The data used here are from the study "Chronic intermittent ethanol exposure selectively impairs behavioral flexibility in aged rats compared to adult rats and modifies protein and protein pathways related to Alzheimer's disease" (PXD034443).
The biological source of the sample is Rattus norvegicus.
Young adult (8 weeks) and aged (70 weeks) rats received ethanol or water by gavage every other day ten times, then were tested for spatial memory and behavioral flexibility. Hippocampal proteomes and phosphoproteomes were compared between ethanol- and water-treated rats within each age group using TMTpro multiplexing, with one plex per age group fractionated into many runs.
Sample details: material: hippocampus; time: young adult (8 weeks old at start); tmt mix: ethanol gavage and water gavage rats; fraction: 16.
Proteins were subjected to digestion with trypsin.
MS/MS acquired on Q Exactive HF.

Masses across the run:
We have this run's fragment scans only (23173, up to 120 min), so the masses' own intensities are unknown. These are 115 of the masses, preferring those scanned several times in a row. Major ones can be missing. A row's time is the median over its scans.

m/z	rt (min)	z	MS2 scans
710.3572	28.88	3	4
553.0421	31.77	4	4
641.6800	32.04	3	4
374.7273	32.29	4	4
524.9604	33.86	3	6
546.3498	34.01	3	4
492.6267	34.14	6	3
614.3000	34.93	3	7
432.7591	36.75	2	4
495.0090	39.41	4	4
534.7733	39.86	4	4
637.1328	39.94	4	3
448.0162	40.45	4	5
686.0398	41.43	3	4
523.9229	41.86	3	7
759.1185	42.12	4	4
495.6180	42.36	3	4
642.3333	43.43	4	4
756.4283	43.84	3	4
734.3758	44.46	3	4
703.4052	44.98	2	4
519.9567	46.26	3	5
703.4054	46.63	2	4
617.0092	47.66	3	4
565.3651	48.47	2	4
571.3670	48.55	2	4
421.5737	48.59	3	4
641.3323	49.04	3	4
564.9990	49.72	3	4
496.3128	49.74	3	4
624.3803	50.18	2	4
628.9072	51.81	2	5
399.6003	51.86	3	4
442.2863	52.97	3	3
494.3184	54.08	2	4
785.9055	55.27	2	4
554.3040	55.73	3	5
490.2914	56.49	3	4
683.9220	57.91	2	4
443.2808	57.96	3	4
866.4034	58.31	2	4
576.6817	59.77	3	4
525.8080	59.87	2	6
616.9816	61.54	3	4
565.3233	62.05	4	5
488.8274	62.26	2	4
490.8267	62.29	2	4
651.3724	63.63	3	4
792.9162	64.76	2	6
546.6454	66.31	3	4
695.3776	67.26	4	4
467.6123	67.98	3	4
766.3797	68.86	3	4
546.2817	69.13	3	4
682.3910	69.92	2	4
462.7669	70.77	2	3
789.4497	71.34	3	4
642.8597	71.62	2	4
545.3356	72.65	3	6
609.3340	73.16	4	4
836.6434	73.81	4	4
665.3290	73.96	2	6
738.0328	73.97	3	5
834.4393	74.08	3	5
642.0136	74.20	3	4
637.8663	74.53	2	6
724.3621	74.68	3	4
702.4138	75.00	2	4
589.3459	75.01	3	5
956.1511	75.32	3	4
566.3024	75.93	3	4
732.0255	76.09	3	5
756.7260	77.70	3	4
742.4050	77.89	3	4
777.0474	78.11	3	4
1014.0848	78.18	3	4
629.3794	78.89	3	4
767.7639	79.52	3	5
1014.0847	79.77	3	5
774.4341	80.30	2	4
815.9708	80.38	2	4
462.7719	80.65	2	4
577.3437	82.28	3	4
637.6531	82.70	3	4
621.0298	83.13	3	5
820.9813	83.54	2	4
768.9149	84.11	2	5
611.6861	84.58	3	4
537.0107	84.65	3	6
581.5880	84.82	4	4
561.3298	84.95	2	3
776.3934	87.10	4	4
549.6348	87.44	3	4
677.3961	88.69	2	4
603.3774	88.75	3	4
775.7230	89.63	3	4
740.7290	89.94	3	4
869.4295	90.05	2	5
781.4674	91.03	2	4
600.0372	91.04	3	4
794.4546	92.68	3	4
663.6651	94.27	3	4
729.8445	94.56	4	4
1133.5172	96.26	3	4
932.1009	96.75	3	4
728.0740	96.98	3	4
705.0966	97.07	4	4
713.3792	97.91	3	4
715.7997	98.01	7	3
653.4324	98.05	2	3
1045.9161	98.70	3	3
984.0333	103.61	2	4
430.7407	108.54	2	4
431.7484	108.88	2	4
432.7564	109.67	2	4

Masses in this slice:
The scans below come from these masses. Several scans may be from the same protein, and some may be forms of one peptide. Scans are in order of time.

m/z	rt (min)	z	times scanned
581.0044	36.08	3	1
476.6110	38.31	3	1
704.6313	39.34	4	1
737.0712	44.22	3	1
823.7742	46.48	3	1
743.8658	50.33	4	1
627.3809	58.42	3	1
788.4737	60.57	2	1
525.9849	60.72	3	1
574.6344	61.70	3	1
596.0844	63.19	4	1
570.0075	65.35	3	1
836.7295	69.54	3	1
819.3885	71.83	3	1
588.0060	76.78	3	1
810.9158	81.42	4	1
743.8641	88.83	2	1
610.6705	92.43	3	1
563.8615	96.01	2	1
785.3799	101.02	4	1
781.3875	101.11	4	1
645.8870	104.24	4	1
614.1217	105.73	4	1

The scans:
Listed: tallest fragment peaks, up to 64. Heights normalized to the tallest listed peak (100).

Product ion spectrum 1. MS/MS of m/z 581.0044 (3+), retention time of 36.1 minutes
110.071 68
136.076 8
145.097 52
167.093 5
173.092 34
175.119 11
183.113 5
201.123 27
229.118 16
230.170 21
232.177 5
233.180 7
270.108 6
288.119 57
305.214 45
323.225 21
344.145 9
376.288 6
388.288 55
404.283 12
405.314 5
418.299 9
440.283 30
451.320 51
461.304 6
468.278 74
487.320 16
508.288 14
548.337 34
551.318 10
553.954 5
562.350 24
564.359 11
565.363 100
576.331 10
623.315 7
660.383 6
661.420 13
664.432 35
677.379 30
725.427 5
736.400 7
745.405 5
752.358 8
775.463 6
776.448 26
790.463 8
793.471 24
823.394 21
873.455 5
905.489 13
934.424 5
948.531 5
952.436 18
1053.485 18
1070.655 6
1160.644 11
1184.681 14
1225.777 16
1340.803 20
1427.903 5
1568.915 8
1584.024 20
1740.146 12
Labelled peaks: y1 +K[TMTpro] (451.320), y2 +N (565.363), y3 +V (664.432), y4 +E (793.471), y5 +K[TMTpro] (1225.777), y6 +D (1340.803), y8 +DL (1568.915), b2 +TA (173.092), b3 +D (288.119), b6 +LDK[TMTpro] (948.531), y2-NH3 (548.337), y4-H2O (775.463), y4-NH3 (776.448), b3-H2O (270.108), a2 (145.097), DLD internal (344.145), LDK[TMTpro] internal (661.420), DK[TMTpro]E internal (677.379), LDK[TMTpro]E internal (790.463), whole tag (305.214)
Possible peptides:
1. TADLDK[TMTpro]EVNK[TMTpro] (0.99)
From: C-1-tetrahydrofolate synthase, cytoplasmic (Mthfd1, P27653)

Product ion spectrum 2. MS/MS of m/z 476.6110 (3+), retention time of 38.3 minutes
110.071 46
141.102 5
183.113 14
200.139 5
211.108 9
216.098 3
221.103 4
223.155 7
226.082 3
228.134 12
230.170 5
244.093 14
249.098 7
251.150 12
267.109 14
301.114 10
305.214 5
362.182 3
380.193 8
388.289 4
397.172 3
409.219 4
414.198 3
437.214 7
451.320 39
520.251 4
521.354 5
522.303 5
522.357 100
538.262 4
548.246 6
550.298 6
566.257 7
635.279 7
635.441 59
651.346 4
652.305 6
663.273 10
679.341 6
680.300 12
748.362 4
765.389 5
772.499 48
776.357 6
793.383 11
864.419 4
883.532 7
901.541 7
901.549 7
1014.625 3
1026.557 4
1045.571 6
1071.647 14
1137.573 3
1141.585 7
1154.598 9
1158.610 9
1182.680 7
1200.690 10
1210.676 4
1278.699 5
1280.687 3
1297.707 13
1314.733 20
Labelled peaks: y1 +K[TMTpro] (451.320), y2 +A (522.357), y3 +L (635.441), y4 +H (772.499), y5 +E (901.541), y6 +L (1014.625), y7 +G (1071.647), y8 +E (1200.690), y9 +N (1314.733), b2 +IN (228.134), b4 +EG (414.198), b7 +LEH (793.383), y5-H2O (883.532), y8-H2O (1182.680), y9-NH3 (1297.707), b2-NH3 (211.108), b4-NH3 (397.172), b7-NH3 (776.357), a2 (200.139), a7 (765.389), NE-CO internal (216.098), HL-CO internal (223.155), NE-H2O internal (226.082), NE internal (244.093), EH-H2O internal (249.098), HL internal (251.150), EH internal (267.109), NEG internal (301.114), LEH-H2O internal (362.182), LEH internal (380.193), GLEH internal (437.214), imm. H (110.071), whole tag (305.214)
Possible peptides:
1. INEGLEHLAK[TMTpro] (0.99)
From: Gamma-soluble NSF attachment protein (Napg, A6IXL2)

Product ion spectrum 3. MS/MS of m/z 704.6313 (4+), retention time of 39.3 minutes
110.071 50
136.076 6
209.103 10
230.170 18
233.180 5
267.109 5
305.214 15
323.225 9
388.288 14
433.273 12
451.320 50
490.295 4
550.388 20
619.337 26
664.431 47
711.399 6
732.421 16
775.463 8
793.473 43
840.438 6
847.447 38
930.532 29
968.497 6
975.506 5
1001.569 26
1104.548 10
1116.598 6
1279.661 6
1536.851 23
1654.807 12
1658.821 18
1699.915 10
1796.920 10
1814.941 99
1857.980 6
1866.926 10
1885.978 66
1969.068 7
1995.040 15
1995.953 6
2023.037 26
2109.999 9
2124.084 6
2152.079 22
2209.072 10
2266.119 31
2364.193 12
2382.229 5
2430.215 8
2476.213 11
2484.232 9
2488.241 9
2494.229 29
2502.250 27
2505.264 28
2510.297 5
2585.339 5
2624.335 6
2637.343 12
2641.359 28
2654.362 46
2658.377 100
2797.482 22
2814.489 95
Labelled peaks: y1 +K[TMTpro] (451.320), y2 +V (550.388), y3 +N (664.431), y4 +E (793.473), y5 +H (930.532), y6 +A (1001.569), y7 +D (1116.598), y8 +Y (1279.661), y11 +QEK[TMTpro] (1969.068), b1 +[TMTpro]-Q (433.273), b2 +G (490.295), b3 +E (619.337), b4 +L (732.421), b5 +D (847.447), b6 +Q (975.506), b7 +E (1104.548), b8 +K[TMTpro] (1536.851), b9 +Y (1699.915), b10 +D (1814.941), b11 +A (1885.978), b12 +H (2023.037), b13 +E (2152.079), b14 +N (2266.119), y4-H2O (775.463), b10-H2O (1796.920), a11 (1857.980), a12 (1995.040), a13 (2124.084), AH internal (209.103), HE internal (267.109), K[TMTpro]YD internal (711.399), EK[TMTpro]YD internal (840.438), imm. H (110.071), imm. Y (136.076), whole tag (305.214)
Possible peptides:
1. [TMTpro]-QGELDQEK[TMTpro]YDAHENVK[TMTpro] (0.99)
From: RAB, member of RAS oncogene family like 2 (Rabl2, A0A0G2QC52)

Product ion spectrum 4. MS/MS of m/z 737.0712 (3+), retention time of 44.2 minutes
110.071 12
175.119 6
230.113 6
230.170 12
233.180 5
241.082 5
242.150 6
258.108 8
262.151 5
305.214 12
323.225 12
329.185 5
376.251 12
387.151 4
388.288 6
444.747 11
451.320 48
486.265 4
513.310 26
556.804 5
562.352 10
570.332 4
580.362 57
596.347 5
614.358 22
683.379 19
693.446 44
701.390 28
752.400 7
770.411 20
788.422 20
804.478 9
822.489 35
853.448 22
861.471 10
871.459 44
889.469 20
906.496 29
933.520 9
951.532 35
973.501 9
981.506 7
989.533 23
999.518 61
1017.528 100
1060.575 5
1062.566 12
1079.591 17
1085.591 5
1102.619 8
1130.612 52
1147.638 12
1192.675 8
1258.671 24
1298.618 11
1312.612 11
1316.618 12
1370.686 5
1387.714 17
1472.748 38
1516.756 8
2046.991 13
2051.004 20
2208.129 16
Labelled peaks: y1 +K[TMTpro] (451.320), y2 +E (580.362), y3 +L (693.446), y4 +E (822.489), y5 +E (951.532), y6 +Q (1079.591), y7 +L (1192.675), b1 +[TMTpro]-A (376.251), b2 +H (513.310), b3 +T (614.358), b4 +S (701.390), b5 +S (788.422), b6 +T (889.469), b7 +Q (1017.528), b8 +L (1130.612), b9 +Q (1258.671), b10 +E (1387.714), b11 +E (1516.756), y2-H2O (562.352), y4-H2O (804.478), y5-H2O (933.520), y6-NH3 (1062.566), b3-H2O (596.347), b4-H2O (683.379), b5-H2O (770.411), b6-H2O (871.459), b7-H2O (999.518), b8-H2O++ (556.804), b10-NH3 (1370.686), a6 (861.471), a7 (989.533), a8 (1102.619), TQ internal (230.113), QL internal (242.150), QE internal (258.108), QEE internal (387.151), imm. H (110.071), whole tag (305.214)
Possible peptides:
1. [TMTpro]-AHTSSTQLQEELEK[TMTpro] (0.99)
From: SEC23-interacting protein (Sec23ip, A6IA18)

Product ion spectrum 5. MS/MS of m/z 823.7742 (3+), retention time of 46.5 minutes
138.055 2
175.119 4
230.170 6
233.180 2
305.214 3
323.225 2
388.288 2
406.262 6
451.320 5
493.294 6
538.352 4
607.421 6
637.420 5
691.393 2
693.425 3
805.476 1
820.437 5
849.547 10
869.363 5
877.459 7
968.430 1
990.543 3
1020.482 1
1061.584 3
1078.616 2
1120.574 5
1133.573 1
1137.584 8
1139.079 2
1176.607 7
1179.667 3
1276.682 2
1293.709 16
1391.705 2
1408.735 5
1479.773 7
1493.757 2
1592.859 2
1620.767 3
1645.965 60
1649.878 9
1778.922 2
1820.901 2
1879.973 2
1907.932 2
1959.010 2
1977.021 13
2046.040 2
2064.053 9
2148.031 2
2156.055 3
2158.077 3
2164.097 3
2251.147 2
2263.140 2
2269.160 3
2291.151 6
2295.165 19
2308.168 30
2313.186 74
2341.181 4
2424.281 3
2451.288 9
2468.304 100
Labelled peaks: y1 +R (175.119), y2 +K[TMTpro] (607.421), y4 +LE (849.547), y6 +ND (1078.616), y7 +T (1179.667), y8 +N (1293.709), y9 +D (1408.735), y10 +A (1479.773), y11 +L (1592.859), y12 +G (1649.878), y13 +E (1778.922), y14 +T (1879.973), y15 +P (1977.021), y16 +S (2064.053), b1 +[TMTpro]-T (406.262), b2 +S (493.294), b4 +PT (691.393), b5 +E (820.437), b6 +G (877.459), b7 +L (990.543), b8 +A (1061.584), b9 +D (1176.607), b11 +NT (1391.705), b13 +ND (1620.767), y8-NH3 (1276.682), y15-H2O (1959.010), y16-H2O (2046.040), whole tag (305.214)
Possible peptides:
1. [TMTpro]-TSPTEGLADNTNDLEK[TMTpro]R (0.99)
From: Plasma membrane calcium-transporting ATPase 3 (Atp2b3, Q64568)

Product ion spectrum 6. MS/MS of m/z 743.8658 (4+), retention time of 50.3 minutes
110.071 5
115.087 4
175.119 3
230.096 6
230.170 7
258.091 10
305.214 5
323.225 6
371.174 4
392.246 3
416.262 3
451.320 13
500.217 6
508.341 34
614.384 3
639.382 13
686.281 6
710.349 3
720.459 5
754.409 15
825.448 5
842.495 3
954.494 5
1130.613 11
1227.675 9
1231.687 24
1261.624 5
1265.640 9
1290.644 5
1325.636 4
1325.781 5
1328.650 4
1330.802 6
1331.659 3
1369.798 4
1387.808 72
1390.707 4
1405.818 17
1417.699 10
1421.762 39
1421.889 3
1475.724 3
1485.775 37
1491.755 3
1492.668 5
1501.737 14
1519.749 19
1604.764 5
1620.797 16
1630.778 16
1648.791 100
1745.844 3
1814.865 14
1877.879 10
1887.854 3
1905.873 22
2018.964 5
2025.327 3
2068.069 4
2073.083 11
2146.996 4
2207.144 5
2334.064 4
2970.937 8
Labelled peaks: y1 +K[TMTpro] (451.320), y2 +G (508.341), y3 +M (639.382), y4 +D (754.409), y5 +A (825.448), y6 +E (954.494), b1 +[TMTpro]-S (392.246), b8 (1130.613), b9 +C[Carbamidomethyl] (1290.644), b11 +QT (1519.749), b12 +E (1648.791), b13 +P (1745.844), b14 +C[Carbamidomethyl] (1905.873), b15 +L (2018.964), b18 +EAD (2334.064), b11-H2O (1501.737), b12-H2O (1630.778), b14-H2O (1887.854), a11 (1491.755), a12 (1620.797), a14 (1877.879), PC[Carbamidomethyl]-CO internal (230.096), PC[Carbamidomethyl] internal (258.091), PC[Carbamidomethyl]L internal (371.174), EPC[Carbamidomethyl]L internal (500.217), PC[Carbamidomethyl]LEAD internal (686.281), whole tag (305.214)
Possible peptides:
1. [TMTpro]-SPSRPVSDC[Carbamidomethyl]QTEPC[Carbamidomethyl]LEADMGK[TMTpro] (0.99)
From: Oligophrenin-1 (Ophn1, P0CAX5)

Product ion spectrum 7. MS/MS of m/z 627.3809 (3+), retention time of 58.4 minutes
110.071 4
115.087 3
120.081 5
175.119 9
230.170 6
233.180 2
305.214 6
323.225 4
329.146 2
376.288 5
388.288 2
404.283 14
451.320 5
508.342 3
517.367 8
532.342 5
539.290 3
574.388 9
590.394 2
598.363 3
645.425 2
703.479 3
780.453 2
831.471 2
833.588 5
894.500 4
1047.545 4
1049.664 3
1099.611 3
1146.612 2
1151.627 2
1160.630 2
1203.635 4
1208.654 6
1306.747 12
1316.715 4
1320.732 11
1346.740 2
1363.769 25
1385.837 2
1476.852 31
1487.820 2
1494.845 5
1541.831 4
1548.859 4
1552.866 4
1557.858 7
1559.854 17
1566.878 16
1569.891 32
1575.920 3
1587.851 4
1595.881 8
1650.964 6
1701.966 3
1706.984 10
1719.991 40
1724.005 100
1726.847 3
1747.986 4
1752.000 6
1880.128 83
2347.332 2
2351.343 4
Labelled peaks: y1 +R (175.119), y4 +ILK[TMTpro] (833.588), y6 +SE (1049.664), y8 +PC[Carbamidomethyl] (1306.747), y9 +G (1363.769), y10 +L (1476.852), b1 +[TMTpro]-V (404.283), b2 +L (517.367), b3 +G (574.388), b5 +PC[Carbamidomethyl] (831.471), b7 +SE (1047.545), b8 +I (1160.630), y2-NH3 (590.394), y3-NH3 (703.479), y9-NH3 (1346.740), a1 (376.288), parent (1880.128), whole tag (305.214)
Possible peptides:
1. [TMTpro]-VLGPC[Carbamidomethyl]SEILK[TMTpro]R (0.99)
From: cAMP-dependent protein kinase type I-beta regulatory subunit (Prkar1b, P81377)

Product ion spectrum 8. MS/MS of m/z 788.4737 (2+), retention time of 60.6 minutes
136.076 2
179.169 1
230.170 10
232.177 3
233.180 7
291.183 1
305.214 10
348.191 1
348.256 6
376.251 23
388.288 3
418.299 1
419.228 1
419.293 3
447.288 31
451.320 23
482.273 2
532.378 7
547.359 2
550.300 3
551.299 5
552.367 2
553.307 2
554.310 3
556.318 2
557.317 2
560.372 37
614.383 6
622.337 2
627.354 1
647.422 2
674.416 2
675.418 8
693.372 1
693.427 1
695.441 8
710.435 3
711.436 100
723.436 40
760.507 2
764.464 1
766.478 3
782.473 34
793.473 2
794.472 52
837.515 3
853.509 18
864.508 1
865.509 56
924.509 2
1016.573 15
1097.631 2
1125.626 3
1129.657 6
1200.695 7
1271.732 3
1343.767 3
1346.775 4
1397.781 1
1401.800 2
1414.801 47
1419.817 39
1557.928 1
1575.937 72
Labelled peaks: y1 +K[TMTpro] (451.320), y2 +Y (614.383), y3 +P (711.436), y4 +A (782.473), y5 +A (853.509), y6 +Y (1016.573), y7 +L (1129.657), y8 +A (1200.695), b1 +[TMTpro]-A (376.251), b2 +A (447.288), b3 +L (560.372), b4 +Y (723.436), b5 +A (794.472), b6 +A (865.509), b8 +PY (1125.626), y3-H2O (693.427), y4-H2O (764.464), a1 (348.256), a2 (419.293), a3 (532.378), a4 (695.441), a5 (766.478), a6 (837.515), a8 (1097.631), parent (1575.937), ALY internal (348.191), ALYA internal (419.228), imm. Y (136.076), whole tag (305.214)
Possible peptides:
1. [TMTpro]-AALYAAPYK[TMTpro] (0.99)
From: Glycolipid transfer protein (GLTP, B0BNM9)

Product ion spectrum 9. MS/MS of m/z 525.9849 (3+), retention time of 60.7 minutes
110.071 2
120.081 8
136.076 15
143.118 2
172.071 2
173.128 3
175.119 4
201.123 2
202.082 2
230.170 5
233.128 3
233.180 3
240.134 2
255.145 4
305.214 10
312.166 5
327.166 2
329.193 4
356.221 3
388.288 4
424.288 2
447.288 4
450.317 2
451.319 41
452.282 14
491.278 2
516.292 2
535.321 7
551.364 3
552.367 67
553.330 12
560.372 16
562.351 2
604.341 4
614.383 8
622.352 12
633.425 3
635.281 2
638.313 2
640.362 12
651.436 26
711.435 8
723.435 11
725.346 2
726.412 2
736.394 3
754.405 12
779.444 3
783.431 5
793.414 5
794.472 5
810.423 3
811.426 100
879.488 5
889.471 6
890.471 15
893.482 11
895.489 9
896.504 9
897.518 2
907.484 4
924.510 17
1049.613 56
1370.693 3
The same neutral mass as scan 8, in a different charge state and at about the same time. Shared peaks include that scan's b2, b3, b4, b5, y1, y2 and y3.
Labelled peaks: y1 +K[TMTpro] (451.319), y2 +Y (614.383), y3 +P (711.435), y3++ (356.221), b2 +[TMTpro]-AA (447.288), b3 +L (560.372), b4 +Y (723.435), b5 +A (794.472), imm. Y (136.076), whole tag (305.214)
Possible peptides:
1. [TMTpro]-AALYAAPYK[TMTpro] (0.99)
From: Glycolipid transfer protein (GLTP, B0BNM9)

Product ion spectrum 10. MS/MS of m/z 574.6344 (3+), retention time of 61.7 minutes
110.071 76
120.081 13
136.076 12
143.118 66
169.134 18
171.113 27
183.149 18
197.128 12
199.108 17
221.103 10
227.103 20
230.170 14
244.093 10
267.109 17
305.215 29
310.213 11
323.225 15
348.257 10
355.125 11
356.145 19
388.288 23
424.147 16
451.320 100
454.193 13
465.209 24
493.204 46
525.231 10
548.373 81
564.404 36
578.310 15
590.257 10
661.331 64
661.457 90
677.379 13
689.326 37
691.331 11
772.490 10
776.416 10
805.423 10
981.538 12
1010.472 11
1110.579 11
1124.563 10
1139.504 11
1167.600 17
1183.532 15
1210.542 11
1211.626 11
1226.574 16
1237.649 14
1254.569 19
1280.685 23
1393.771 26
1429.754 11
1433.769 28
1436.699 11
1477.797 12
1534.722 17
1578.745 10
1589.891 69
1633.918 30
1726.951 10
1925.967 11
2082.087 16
Labelled peaks: y1 +K[TMTpro] (451.320), y2 +L (564.404), y3 +P (661.457), b2 +QD (244.093), y4-NH3 (772.490), b4-NH3 (355.125), b5-NH3 (454.193), b6-NH3 (525.231), b12-NH3 (1254.569), whole tag (305.215)
Possible peptides:
1. QDGAVAMEMQPLK[TMTpro] (0.85)
From: Plasma membrane calcium-transporting ATPase 3 (Atp2b3, Q64568)

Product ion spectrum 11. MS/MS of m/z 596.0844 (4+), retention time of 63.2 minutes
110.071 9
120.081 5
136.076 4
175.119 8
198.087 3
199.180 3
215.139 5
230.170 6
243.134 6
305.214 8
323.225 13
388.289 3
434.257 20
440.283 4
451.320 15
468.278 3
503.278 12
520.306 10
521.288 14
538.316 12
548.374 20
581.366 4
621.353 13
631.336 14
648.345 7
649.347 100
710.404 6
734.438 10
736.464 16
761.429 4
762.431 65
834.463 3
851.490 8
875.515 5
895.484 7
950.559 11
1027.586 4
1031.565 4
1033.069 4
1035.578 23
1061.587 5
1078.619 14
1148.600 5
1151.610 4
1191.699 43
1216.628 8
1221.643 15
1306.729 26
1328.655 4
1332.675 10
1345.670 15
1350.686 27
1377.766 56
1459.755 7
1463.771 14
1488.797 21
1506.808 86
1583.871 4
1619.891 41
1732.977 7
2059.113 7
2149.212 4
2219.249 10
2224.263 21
Labelled peaks: y1 +R (175.119), y3 +K[TMTpro]E (736.464), y4 +D (851.490), y5 +V (950.559), y6 +Q (1078.619), y7 +L (1191.699), y8 +D (1306.729), y9 +A (1377.766), y10 +E (1506.808), y11 +L (1619.891), y12 +L (1732.977), b1 +[TMTpro]-E (434.257), b2 +S (521.288), b3 +Q (649.347), b4 +L (762.431), b5 +L (875.515), y4-NH3 (834.463), y6-NH3 (1061.587), y10-H2O (1488.797), b2-H2O (503.278), b3-H2O (631.336), a3 (621.353), a4 (734.438), LE-CO internal (215.139), LE internal (243.134), whole tag (305.214)
Possible peptides:
1. [TMTpro]-ESQLLEADLQVDK[TMTpro]ER (0.99)
From: Oligophrenin-1 (Ophn1, P0CAX5)

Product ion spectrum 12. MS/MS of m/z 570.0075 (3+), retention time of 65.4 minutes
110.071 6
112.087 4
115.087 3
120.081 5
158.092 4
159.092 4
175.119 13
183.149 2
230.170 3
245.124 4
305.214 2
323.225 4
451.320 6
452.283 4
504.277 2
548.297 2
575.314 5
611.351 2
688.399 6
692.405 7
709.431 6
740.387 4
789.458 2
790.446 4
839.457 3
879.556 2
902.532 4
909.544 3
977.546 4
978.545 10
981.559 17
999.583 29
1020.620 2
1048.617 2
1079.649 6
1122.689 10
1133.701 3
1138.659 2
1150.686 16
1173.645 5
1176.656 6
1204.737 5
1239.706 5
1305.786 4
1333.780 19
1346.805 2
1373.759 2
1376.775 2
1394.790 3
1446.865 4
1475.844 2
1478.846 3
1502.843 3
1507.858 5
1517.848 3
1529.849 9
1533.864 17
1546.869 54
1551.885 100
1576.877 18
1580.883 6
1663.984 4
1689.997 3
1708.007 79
Labelled peaks: y1 +R (175.119), y4 +ELS (504.277), y5 +A (575.314), y6 +L (688.399), y8 +LT (902.532), y9 +P (999.583), b1 +[TMTpro]-F (452.283), b3 +TR (709.431), b6 +PLT (1020.620), b7 +L (1133.701), b8 +A (1204.737), b9 +E (1333.780), b10 +L (1446.865), y1-NH3 (158.092), y2-NH3 (245.124), y10-NH3 (1138.659), y11-NH3 (1239.706), b3-NH3 (692.405), a9 (1305.786), parent (1708.007), imm. R-NH3 (112.087), imm. F (120.081), whole tag (305.214)
Possible peptides:
1. [TMTpro]-FTRPLTLAELSR (0.99)
From: Protein KTI12 homolog (Kti12, Q5I0L7)

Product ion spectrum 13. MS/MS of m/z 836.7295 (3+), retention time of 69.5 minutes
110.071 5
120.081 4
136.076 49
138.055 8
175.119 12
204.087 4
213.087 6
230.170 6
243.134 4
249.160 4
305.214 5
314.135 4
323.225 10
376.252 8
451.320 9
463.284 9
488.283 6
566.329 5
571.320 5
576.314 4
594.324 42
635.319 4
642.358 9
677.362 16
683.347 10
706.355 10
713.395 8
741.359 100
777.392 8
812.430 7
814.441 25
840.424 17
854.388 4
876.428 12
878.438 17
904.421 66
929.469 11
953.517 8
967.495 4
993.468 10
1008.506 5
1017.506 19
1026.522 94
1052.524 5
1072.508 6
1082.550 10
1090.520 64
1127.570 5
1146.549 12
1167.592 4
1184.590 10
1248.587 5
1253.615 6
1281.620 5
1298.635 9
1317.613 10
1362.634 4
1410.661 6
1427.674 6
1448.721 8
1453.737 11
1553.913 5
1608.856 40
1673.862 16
Labelled peaks: y1 +R (175.119), y4 +ALE (488.283), y5 +M[Oxidation] (635.319), y6 +A (706.355), y7 +A (777.392), y8 +T (878.438), y9 +D (993.468), y10 +P (1090.520), y12 +GT (1248.587), y13 +N (1362.634), b1 +[TMTpro]-A (376.252), b2 +S (463.284), b3 +M (594.324), b4 +M[Oxidation] (741.359), b5 +Y (904.421), b6 +L (1017.506), b7 +E (1146.549), b9 +NG (1317.613), y5-CH4SO (571.320), y6-CH4SO (642.358), y7-CH4SO (713.395), y8-CH4SO (814.441), y9-CH4SO (929.469), y10-CH4SO (1026.522), y10-H2O (1072.508), y11-CH4SO (1127.570), y12-CH4SO (1184.590), y13-CH4SO (1298.635), y14-CH4SO (1427.674), b3-H2O (576.314), b4-CH4SO (677.362), b5-CH4SO (840.424), b7-CH4SO (1082.550), b9-CH4SO (1253.615), a3 (566.329), a5 (876.428), PD internal (213.087), LE internal (243.134), TPD internal (314.135), imm. Y (136.076), whole tag (305.214)
Possible peptides:
1. [TMTpro]-ASMM[Oxidation]YLENGTPDTAAM[Oxidation]ALER (0.99)
From: Gamma-soluble NSF attachment protein (Napg, A6IXL2)

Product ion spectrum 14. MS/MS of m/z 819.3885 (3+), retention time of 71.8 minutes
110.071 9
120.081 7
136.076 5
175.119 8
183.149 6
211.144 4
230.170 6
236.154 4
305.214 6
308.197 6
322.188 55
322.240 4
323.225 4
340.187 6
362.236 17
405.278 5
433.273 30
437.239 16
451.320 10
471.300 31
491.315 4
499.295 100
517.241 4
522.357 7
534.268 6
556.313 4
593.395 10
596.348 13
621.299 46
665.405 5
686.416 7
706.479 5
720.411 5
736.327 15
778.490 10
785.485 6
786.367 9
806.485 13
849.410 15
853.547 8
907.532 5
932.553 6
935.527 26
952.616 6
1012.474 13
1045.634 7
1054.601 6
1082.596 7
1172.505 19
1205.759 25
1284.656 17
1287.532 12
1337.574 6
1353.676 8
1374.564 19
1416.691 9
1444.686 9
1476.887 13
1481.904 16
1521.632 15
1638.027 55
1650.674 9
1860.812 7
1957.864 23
Labelled peaks: y1 +R (175.119), y2 +F (322.188), y4 +PD (534.268), y5 +S (621.299), y6 +D (736.327), y7 +L (849.410), y8 +Y (1012.474), y9 +C[Carbamidomethyl] (1172.505), y10 +D (1287.532), y11 +S (1374.564), y12 +F (1521.632), y13 +E (1650.674), y15 +PL (1860.812), y16 +P (1957.864), b1 +[TMTpro]-G (362.236), b2 +H (499.295), b3 +P (596.348), b5 +PL (806.485), b6 +E (935.527), b7 +F (1082.596), b9 +SD (1284.656), b10 +C[Carbamidomethyl] (1444.686), y4-NH3 (517.241), a2 (471.300), a5 (778.490), a6 (907.532), a7 (1054.601), a10 (1416.691), PL-CO internal (183.149), PL internal (211.144), PPL internal (308.197), PLE internal (340.187), PPLE internal (437.239), imm. H (110.071), imm. F (120.081), imm. Y (136.076), whole tag (305.214)
Possible peptides:
1. [TMTpro]-GHPPLEFSDC[Carbamidomethyl]YLDSPDFR (0.99)
From: Oligophrenin-1 (Ophn1, P0CAX5)

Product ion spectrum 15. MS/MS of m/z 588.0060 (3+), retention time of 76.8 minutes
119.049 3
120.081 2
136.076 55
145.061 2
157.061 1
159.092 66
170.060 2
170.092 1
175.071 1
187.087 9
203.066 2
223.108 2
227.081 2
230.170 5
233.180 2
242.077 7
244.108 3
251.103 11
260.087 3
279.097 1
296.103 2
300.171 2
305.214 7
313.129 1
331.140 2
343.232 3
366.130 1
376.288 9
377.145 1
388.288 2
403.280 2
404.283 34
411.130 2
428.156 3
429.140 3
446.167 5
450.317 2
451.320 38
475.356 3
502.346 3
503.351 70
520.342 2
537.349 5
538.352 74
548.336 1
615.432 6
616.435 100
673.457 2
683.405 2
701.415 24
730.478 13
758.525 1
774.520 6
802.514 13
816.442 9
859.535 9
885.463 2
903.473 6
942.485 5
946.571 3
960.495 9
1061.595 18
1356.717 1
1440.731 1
Labelled peaks: y1 +K[TMTpro] (451.320), y2 +S (538.352), y3 +Y (701.415), y4 +D (816.442), y5 +S (903.473), y6 +G (960.495), b1 +[TMTpro]-V (404.283), b2 +V (503.351), b3 +L (616.435), b4 +W (802.514), b5 +G (859.535), b6 +S (946.571), b7 +D (1061.595), y2-H2O (520.342), y3-H2O (683.405), y5-H2O (885.463), y6-H2O (942.485), a1 (376.288), a2 (475.356), a4 (774.520), GS internal (145.061), SD-CO internal (175.071), SD internal (203.066), YS-CO internal (223.108), GSD-H2O internal (242.077), WG internal (244.108), YS internal (251.103), GSD internal (260.087), DY internal (279.097), LW internal (300.171), WGS-H2O internal (313.129), WGS internal (331.140), SDY internal (366.130), WGSD internal (446.167), imm. Y (136.076), imm. W (159.092), whole tag (305.214)
Possible peptides:
1. [TMTpro]-VVLWGSDYSK[TMTpro] (0.99)
From: EMAP like 2 (Eml2, A0A8L2QPN8)

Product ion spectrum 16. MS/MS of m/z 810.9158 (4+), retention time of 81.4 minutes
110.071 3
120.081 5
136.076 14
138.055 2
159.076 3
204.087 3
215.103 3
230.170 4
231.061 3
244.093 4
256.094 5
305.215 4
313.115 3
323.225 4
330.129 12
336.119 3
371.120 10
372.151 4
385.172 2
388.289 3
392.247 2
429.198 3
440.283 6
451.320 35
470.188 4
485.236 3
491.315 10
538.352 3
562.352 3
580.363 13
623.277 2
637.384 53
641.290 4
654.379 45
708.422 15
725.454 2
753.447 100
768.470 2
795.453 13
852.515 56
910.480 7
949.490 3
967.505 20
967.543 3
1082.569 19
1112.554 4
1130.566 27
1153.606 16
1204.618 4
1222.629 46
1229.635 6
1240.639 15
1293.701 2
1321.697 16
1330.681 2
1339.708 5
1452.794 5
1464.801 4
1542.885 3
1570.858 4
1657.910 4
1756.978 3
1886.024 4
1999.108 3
Labelled peaks: y1 +K[TMTpro] (451.320), y2 +E (580.363), y3 +G (637.384), y4 +A (708.422), y5 +S (795.453), y6 +D (910.480), y7 +G (967.505), y8 +Y (1130.566), y9 +V (1229.635), y10 +T (1330.681), b1 +[TMTpro]-S (392.247), b2 +V (491.315), b3 +Y (654.379), b4 +V (753.447), b5 +V (852.515), b6 +D (967.543), b7 +D (1082.569), b8 +A (1153.606), b9 +S (1240.639), b10 +V (1339.708), b11 +L (1452.794), y2-H2O (562.352), y7-H2O (949.490), y8-H2O (1112.554), b9-H2O (1222.629), b10-H2O (1321.697), a4 (725.454), AS internal (159.076), VD internal (215.103), DD internal (231.061), QD internal (244.093), VDD internal (330.129), YGD internal (336.119), GAQD internal (372.151), VVDD internal (429.198), imm. Y (136.076), whole tag (305.215)
Possible peptides:
1. [TMTpro]-SVYVVDDASVLGAQDSTVYGDSAGEK[TMTpro] (0.99)
From: Protein KTI12 homolog (Kti12, Q5I0L7)

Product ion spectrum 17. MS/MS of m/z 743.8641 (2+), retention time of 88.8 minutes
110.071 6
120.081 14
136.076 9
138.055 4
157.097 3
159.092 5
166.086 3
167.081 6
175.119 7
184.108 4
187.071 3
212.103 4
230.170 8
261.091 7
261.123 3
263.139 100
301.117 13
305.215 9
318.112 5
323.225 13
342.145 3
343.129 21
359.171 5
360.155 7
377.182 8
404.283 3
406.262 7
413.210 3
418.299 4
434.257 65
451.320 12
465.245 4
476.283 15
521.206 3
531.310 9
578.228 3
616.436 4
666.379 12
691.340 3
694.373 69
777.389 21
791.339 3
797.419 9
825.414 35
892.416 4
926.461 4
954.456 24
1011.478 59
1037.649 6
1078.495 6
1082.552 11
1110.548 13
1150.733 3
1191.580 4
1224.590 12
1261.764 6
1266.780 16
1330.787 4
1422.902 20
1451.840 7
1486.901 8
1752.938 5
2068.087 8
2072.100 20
Labelled peaks: y1 +F (166.086), y2 +P (263.139), y3 +N (377.182), b1 +[TMTpro]-E (434.257), b2 +P (531.310), b3 +Y (694.373), b4 +M (825.414), b5 +E (954.456), b6 +G (1011.478), b7 +V (1110.548), b8 +N (1224.590), y3-H2O (359.171), y3-NH3 (360.155), a1 (406.262), a3 (666.379), a4 (797.419), a5 (926.461), a7 (1082.552), GV internal (157.097), NP-CO internal (184.108), EG internal (187.071), NP internal (212.103), ME internal (261.091), PY internal (261.123), MEG internal (318.112), PYME internal (521.206), PYMEG internal (578.228), imm. F (120.081), imm. Y (136.076), whole tag (305.215)
Possible peptides:
1. [TMTpro]-EPYMEGVNPF (0.99)
From: Ras GTPase-activating protein 1 (Rasa1, P50904)

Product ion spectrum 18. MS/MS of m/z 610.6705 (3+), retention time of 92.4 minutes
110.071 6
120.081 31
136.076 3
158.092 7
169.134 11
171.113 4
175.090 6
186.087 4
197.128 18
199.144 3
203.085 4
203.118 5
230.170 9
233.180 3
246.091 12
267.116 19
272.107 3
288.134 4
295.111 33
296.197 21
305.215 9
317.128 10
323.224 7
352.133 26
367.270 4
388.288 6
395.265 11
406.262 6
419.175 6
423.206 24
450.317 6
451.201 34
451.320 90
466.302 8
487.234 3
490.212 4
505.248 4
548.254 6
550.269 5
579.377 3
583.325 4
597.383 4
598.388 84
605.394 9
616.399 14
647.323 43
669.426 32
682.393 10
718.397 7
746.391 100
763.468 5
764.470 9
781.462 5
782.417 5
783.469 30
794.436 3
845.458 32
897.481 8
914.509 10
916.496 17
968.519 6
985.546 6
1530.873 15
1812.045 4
Labelled peaks: y1 +K[TMTpro] (451.320), y2 +F (598.388), y3 +A (669.426), y4 +N (783.469), y5 +M (914.509), y6 +A (985.546), b2 +M[Oxidation]F (295.111), b3 +G (352.133), b4 +V (451.201), b5 +P (548.254), b6 +V (647.323), b7 +V (746.391), b8 +V (845.458), b9 +A (916.496), y5-NH3 (897.481), y6-NH3 (968.519), b3-CH4SO (288.134), b6-CH4SO (583.325), b7-CH4SO (682.393), b8-CH4SO (781.462), a2 (267.116), a4 (423.206), a7 (718.397), NA-CO internal (158.092), VP-CO internal (169.134), VA internal (171.113), AM-CO internal (175.090), NA internal (186.087), VP internal (197.128), VV internal (199.144), AM internal (203.085), MN internal (246.091), VPV internal (296.197), AMN internal (317.128), VPVV internal (395.265), PVVVA internal (466.302), imm. F (120.081), whole tag (305.215)
Possible peptides:
1. M[Oxidation]FGVPVVVAMNAFK[TMTpro] (0.99)
From: C-1-tetrahydrofolate synthase, cytoplasmic (Mthfd1, P27653)

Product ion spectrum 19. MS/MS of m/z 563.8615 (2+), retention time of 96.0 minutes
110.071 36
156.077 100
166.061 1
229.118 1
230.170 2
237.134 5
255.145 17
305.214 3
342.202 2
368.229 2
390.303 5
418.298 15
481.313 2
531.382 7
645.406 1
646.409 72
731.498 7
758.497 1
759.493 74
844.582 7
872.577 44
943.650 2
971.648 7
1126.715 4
Labelled peaks: y1 +H (156.077), y2 +V (255.145), y3 +L (368.229), y4 +L (481.313), b1 +[TMTpro]-I (418.298), b2 +L (531.382), b3 +D (646.409), b4 +L (759.493), b5 +L (872.577), b6 +V (971.648), y2-H2O (237.134), a1 (390.303), a4 (731.498), a5 (844.582), a6 (943.650), parent (1126.715), LD internal (229.118), LDL internal (342.202), imm. H (110.071), whole tag (305.214)
Possible peptides:
1. [TMTpro]-ILDLLVH (0.98)
From: Plasma membrane calcium-transporting ATPase 3 (Atp2b3, Q64568)

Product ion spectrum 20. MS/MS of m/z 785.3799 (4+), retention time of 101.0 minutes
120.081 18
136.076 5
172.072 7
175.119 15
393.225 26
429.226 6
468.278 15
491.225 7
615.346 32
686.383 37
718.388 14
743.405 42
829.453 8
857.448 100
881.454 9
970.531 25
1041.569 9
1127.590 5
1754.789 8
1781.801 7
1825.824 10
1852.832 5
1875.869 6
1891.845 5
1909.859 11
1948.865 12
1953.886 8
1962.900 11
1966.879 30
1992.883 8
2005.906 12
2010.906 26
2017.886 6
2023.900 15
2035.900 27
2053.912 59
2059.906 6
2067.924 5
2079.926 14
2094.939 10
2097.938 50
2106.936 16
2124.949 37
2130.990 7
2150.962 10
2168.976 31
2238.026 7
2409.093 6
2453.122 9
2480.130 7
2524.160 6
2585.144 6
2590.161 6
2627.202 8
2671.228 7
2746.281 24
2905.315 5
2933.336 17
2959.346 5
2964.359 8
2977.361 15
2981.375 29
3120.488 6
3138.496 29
Labelled peaks: none
Possible peptides: unassigned

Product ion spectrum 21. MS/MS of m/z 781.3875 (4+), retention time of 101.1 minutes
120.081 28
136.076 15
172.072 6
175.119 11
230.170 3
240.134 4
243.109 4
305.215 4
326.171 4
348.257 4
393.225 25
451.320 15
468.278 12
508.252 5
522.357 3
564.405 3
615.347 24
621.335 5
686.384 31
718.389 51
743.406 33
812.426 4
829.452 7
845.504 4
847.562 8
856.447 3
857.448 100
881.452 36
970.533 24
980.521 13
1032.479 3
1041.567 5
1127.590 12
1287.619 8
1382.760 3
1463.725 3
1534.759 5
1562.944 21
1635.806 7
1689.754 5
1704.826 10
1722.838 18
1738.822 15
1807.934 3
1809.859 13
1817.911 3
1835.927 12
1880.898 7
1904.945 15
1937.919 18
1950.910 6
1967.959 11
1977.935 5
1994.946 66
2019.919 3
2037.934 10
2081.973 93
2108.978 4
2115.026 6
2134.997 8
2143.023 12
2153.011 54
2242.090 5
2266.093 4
Labelled peaks: none
Possible peptides: no confident match

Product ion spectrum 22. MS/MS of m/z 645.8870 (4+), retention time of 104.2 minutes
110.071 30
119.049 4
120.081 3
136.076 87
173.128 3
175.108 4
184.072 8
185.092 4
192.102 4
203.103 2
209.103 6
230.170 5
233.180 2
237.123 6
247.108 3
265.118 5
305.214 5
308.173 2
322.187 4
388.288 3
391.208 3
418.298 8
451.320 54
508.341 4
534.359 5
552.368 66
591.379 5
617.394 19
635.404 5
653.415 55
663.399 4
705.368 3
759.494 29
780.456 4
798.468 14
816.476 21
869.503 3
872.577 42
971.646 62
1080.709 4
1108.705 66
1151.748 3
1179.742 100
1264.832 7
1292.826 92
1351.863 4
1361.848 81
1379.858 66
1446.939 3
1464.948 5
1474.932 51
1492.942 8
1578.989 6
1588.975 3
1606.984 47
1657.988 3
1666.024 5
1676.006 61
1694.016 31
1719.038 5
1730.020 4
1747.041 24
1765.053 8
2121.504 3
Compared with scan 19, the neutral mass is about 1453.81 Da heavier. The peaks in common include scan 19's b1, b4, b5 and b6.
Labelled peaks: y1 +K[TMTpro] (451.320), y2 +T (552.368), y3 +T (653.415), y4 +Y (816.476), b1 +[TMTpro]-I (418.298), b4 +LDL (759.494), b5 +L (872.577), b6 +V (971.646), b7 +H (1108.705), b8 +A (1179.742), b9 +I (1292.826), b10 +S (1379.858), b11 +I (1492.942), b12 +N (1606.984), b13 +S (1694.016), b14 +A (1765.053), y2-H2O (534.359), y3-H2O (635.404), y4-H2O (798.468), y5-H2O (869.503), b10-H2O (1361.848), b11-H2O (1474.932), b12-H2O (1588.975), b13-H2O (1676.006), b14-H2O (1747.041), a7 (1080.709), a8 (1151.748), a9 (1264.832), a10 (1351.863), a11 (1464.948), a12 (1578.989), a13 (1666.024), TT-CO internal (175.108), TT-H2O internal (185.092), TT internal (203.103), HA internal (209.103), YT-CO internal (237.123), YT-H2O internal (247.108), YT internal (265.118), VHA internal (308.173), HAI internal (322.187), imm. H (110.071), imm. Y (136.076), whole tag (305.214)
Possible peptides:
1. [TMTpro]-ILDLLVHAISINSAYTTK[TMTpro] (0.99)
From: Plasma membrane calcium-transporting ATPase 3 (Atp2b3, Q64568)

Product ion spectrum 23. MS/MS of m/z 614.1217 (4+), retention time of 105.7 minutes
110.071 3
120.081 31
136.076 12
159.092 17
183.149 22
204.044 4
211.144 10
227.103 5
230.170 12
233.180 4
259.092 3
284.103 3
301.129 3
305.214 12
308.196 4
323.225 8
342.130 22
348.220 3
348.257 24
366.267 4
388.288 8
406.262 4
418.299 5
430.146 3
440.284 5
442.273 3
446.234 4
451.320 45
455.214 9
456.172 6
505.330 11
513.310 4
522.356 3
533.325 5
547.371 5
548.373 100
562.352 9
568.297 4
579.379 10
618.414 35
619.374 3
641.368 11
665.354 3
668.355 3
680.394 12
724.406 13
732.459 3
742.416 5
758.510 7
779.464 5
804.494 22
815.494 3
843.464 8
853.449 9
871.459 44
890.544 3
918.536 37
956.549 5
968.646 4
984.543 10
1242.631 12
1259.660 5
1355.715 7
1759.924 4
Labelled peaks: y1 +K[TMTpro] (451.320), y2 +P (548.373), y4 +PI (758.510), y6 +PL (968.646), b1 +[TMTpro]-T (406.262), b2 +V (505.330), b3 +L (618.414), b4 +W (804.494), b5 +N (918.536), b8 +PED (1259.660), b8-NH3 (1242.631), b9-NH3 (1355.715), a5 (890.544), IP-CO internal (183.149), IP internal (211.144), PE internal (227.103), WN internal (301.129), PLP internal (308.196), PED internal (342.130), PEDL internal (455.214), NPED internal (456.172), PEDLI internal (568.297), PEDLIP internal (665.354), imm. W (159.092), whole tag (305.214)
Possible peptides:
1. [TMTpro]-TVLWNPEDLIPLPIPK[TMTpro] (0.99)
From: Zinc finger CCCH-type containing 4 (Zc3h4, A0A8I6G746)

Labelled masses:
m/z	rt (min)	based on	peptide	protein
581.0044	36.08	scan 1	TADLDK[TMTpro]EVNK[TMTpro]	Mthfd1
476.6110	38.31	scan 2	INEGLEHLAK[TMTpro]	Napg
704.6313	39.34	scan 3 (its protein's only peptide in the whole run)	[TMTpro]-QGELDQEK[TMTpro]YDAHENVK[TMTpro]	Rabl2 (rests on one peptide)
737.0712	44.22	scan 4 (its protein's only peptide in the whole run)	[TMTpro]-AHTSSTQLQEELEK[TMTpro]	Sec23ip (rests on one peptide)
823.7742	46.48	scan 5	[TMTpro]-TSPTEGLADNTNDLEK[TMTpro]R	Atp2b3
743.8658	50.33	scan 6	[TMTpro]-SPSRPVSDC[Carbamidomethyl]QTEPC[Carbamidomethyl]LEADMGK[TMTpro]	Ophn1
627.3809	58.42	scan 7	[TMTpro]-VLGPC[Carbamidomethyl]SEILK[TMTpro]R	Prkar1b
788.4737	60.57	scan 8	[TMTpro]-AALYAAPYK[TMTpro]	GLTP
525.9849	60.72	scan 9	[TMTpro]-AALYAAPYK[TMTpro]	GLTP
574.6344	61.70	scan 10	QDGAVAMEMQPLK[TMTpro]	Atp2b3
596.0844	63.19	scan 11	[TMTpro]-ESQLLEADLQVDK[TMTpro]ER	Ophn1
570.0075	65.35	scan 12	[TMTpro]-FTRPLTLAELSR	Kti12
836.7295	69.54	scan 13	[TMTpro]-ASMM[Oxidation]YLENGTPDTAAM[Oxidation]ALER	Napg
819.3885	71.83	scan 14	[TMTpro]-GHPPLEFSDC[Carbamidomethyl]YLDSPDFR	Ophn1
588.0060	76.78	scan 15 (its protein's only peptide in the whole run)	[TMTpro]-VVLWGSDYSK[TMTpro]	Eml2 (rests on one peptide)
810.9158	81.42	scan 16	[TMTpro]-SVYVVDDASVLGAQDSTVYGDSAGEK[TMTpro]	Kti12
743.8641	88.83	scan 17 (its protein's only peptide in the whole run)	[TMTpro]-EPYMEGVNPF	Rasa1 (rests on one peptide)
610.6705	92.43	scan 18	M[Oxidation]FGVPVVVAMNAFK[TMTpro]	Mthfd1
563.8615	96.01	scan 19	[TMTpro]-ILDLLVH	Atp2b3
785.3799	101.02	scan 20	unknown	-
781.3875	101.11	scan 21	unknown	-
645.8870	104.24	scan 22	[TMTpro]-ILDLLVHAISINSAYTTK[TMTpro]	Atp2b3
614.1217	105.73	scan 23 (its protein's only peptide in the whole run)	[TMTpro]-TVLWNPEDLIPLPIPK[TMTpro]	Zc3h4 (rests on one peptide)

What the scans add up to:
- Scans 1 and 18: 2 peptides of C-1-tetrahydrofolate synthase, cytoplasmic (Mthfd1, P27653). These scans cover residues 199-208 and 747-760 of its 935 residues.
- Scans 2 and 13: 2 peptides of Gamma-soluble NSF attachment protein (Napg, A6IXL2). These scans cover residues 6-15 and 101-120 of its 312 residues.
- Scans 5, 10, 19 and 22: 4 peptides of Plasma membrane calcium-transporting ATPase 3 (Atp2b3, Q64568). These scans cover residues 65-81, 323-335 and 508-525 of its 1258 residues.
- Scans 6, 11 and 14: 3 peptides of Oligophrenin-1 (Ophn1, P0CAX5). These scans cover residues 2-19, 157-171 and 652-672 of its 802 residues.
- Scans 12 and 16: 2 peptides of Protein KTI12 homolog (Kti12, Q5I0L7). These scans cover residues 31-56 and 305-316 of its 350 residues.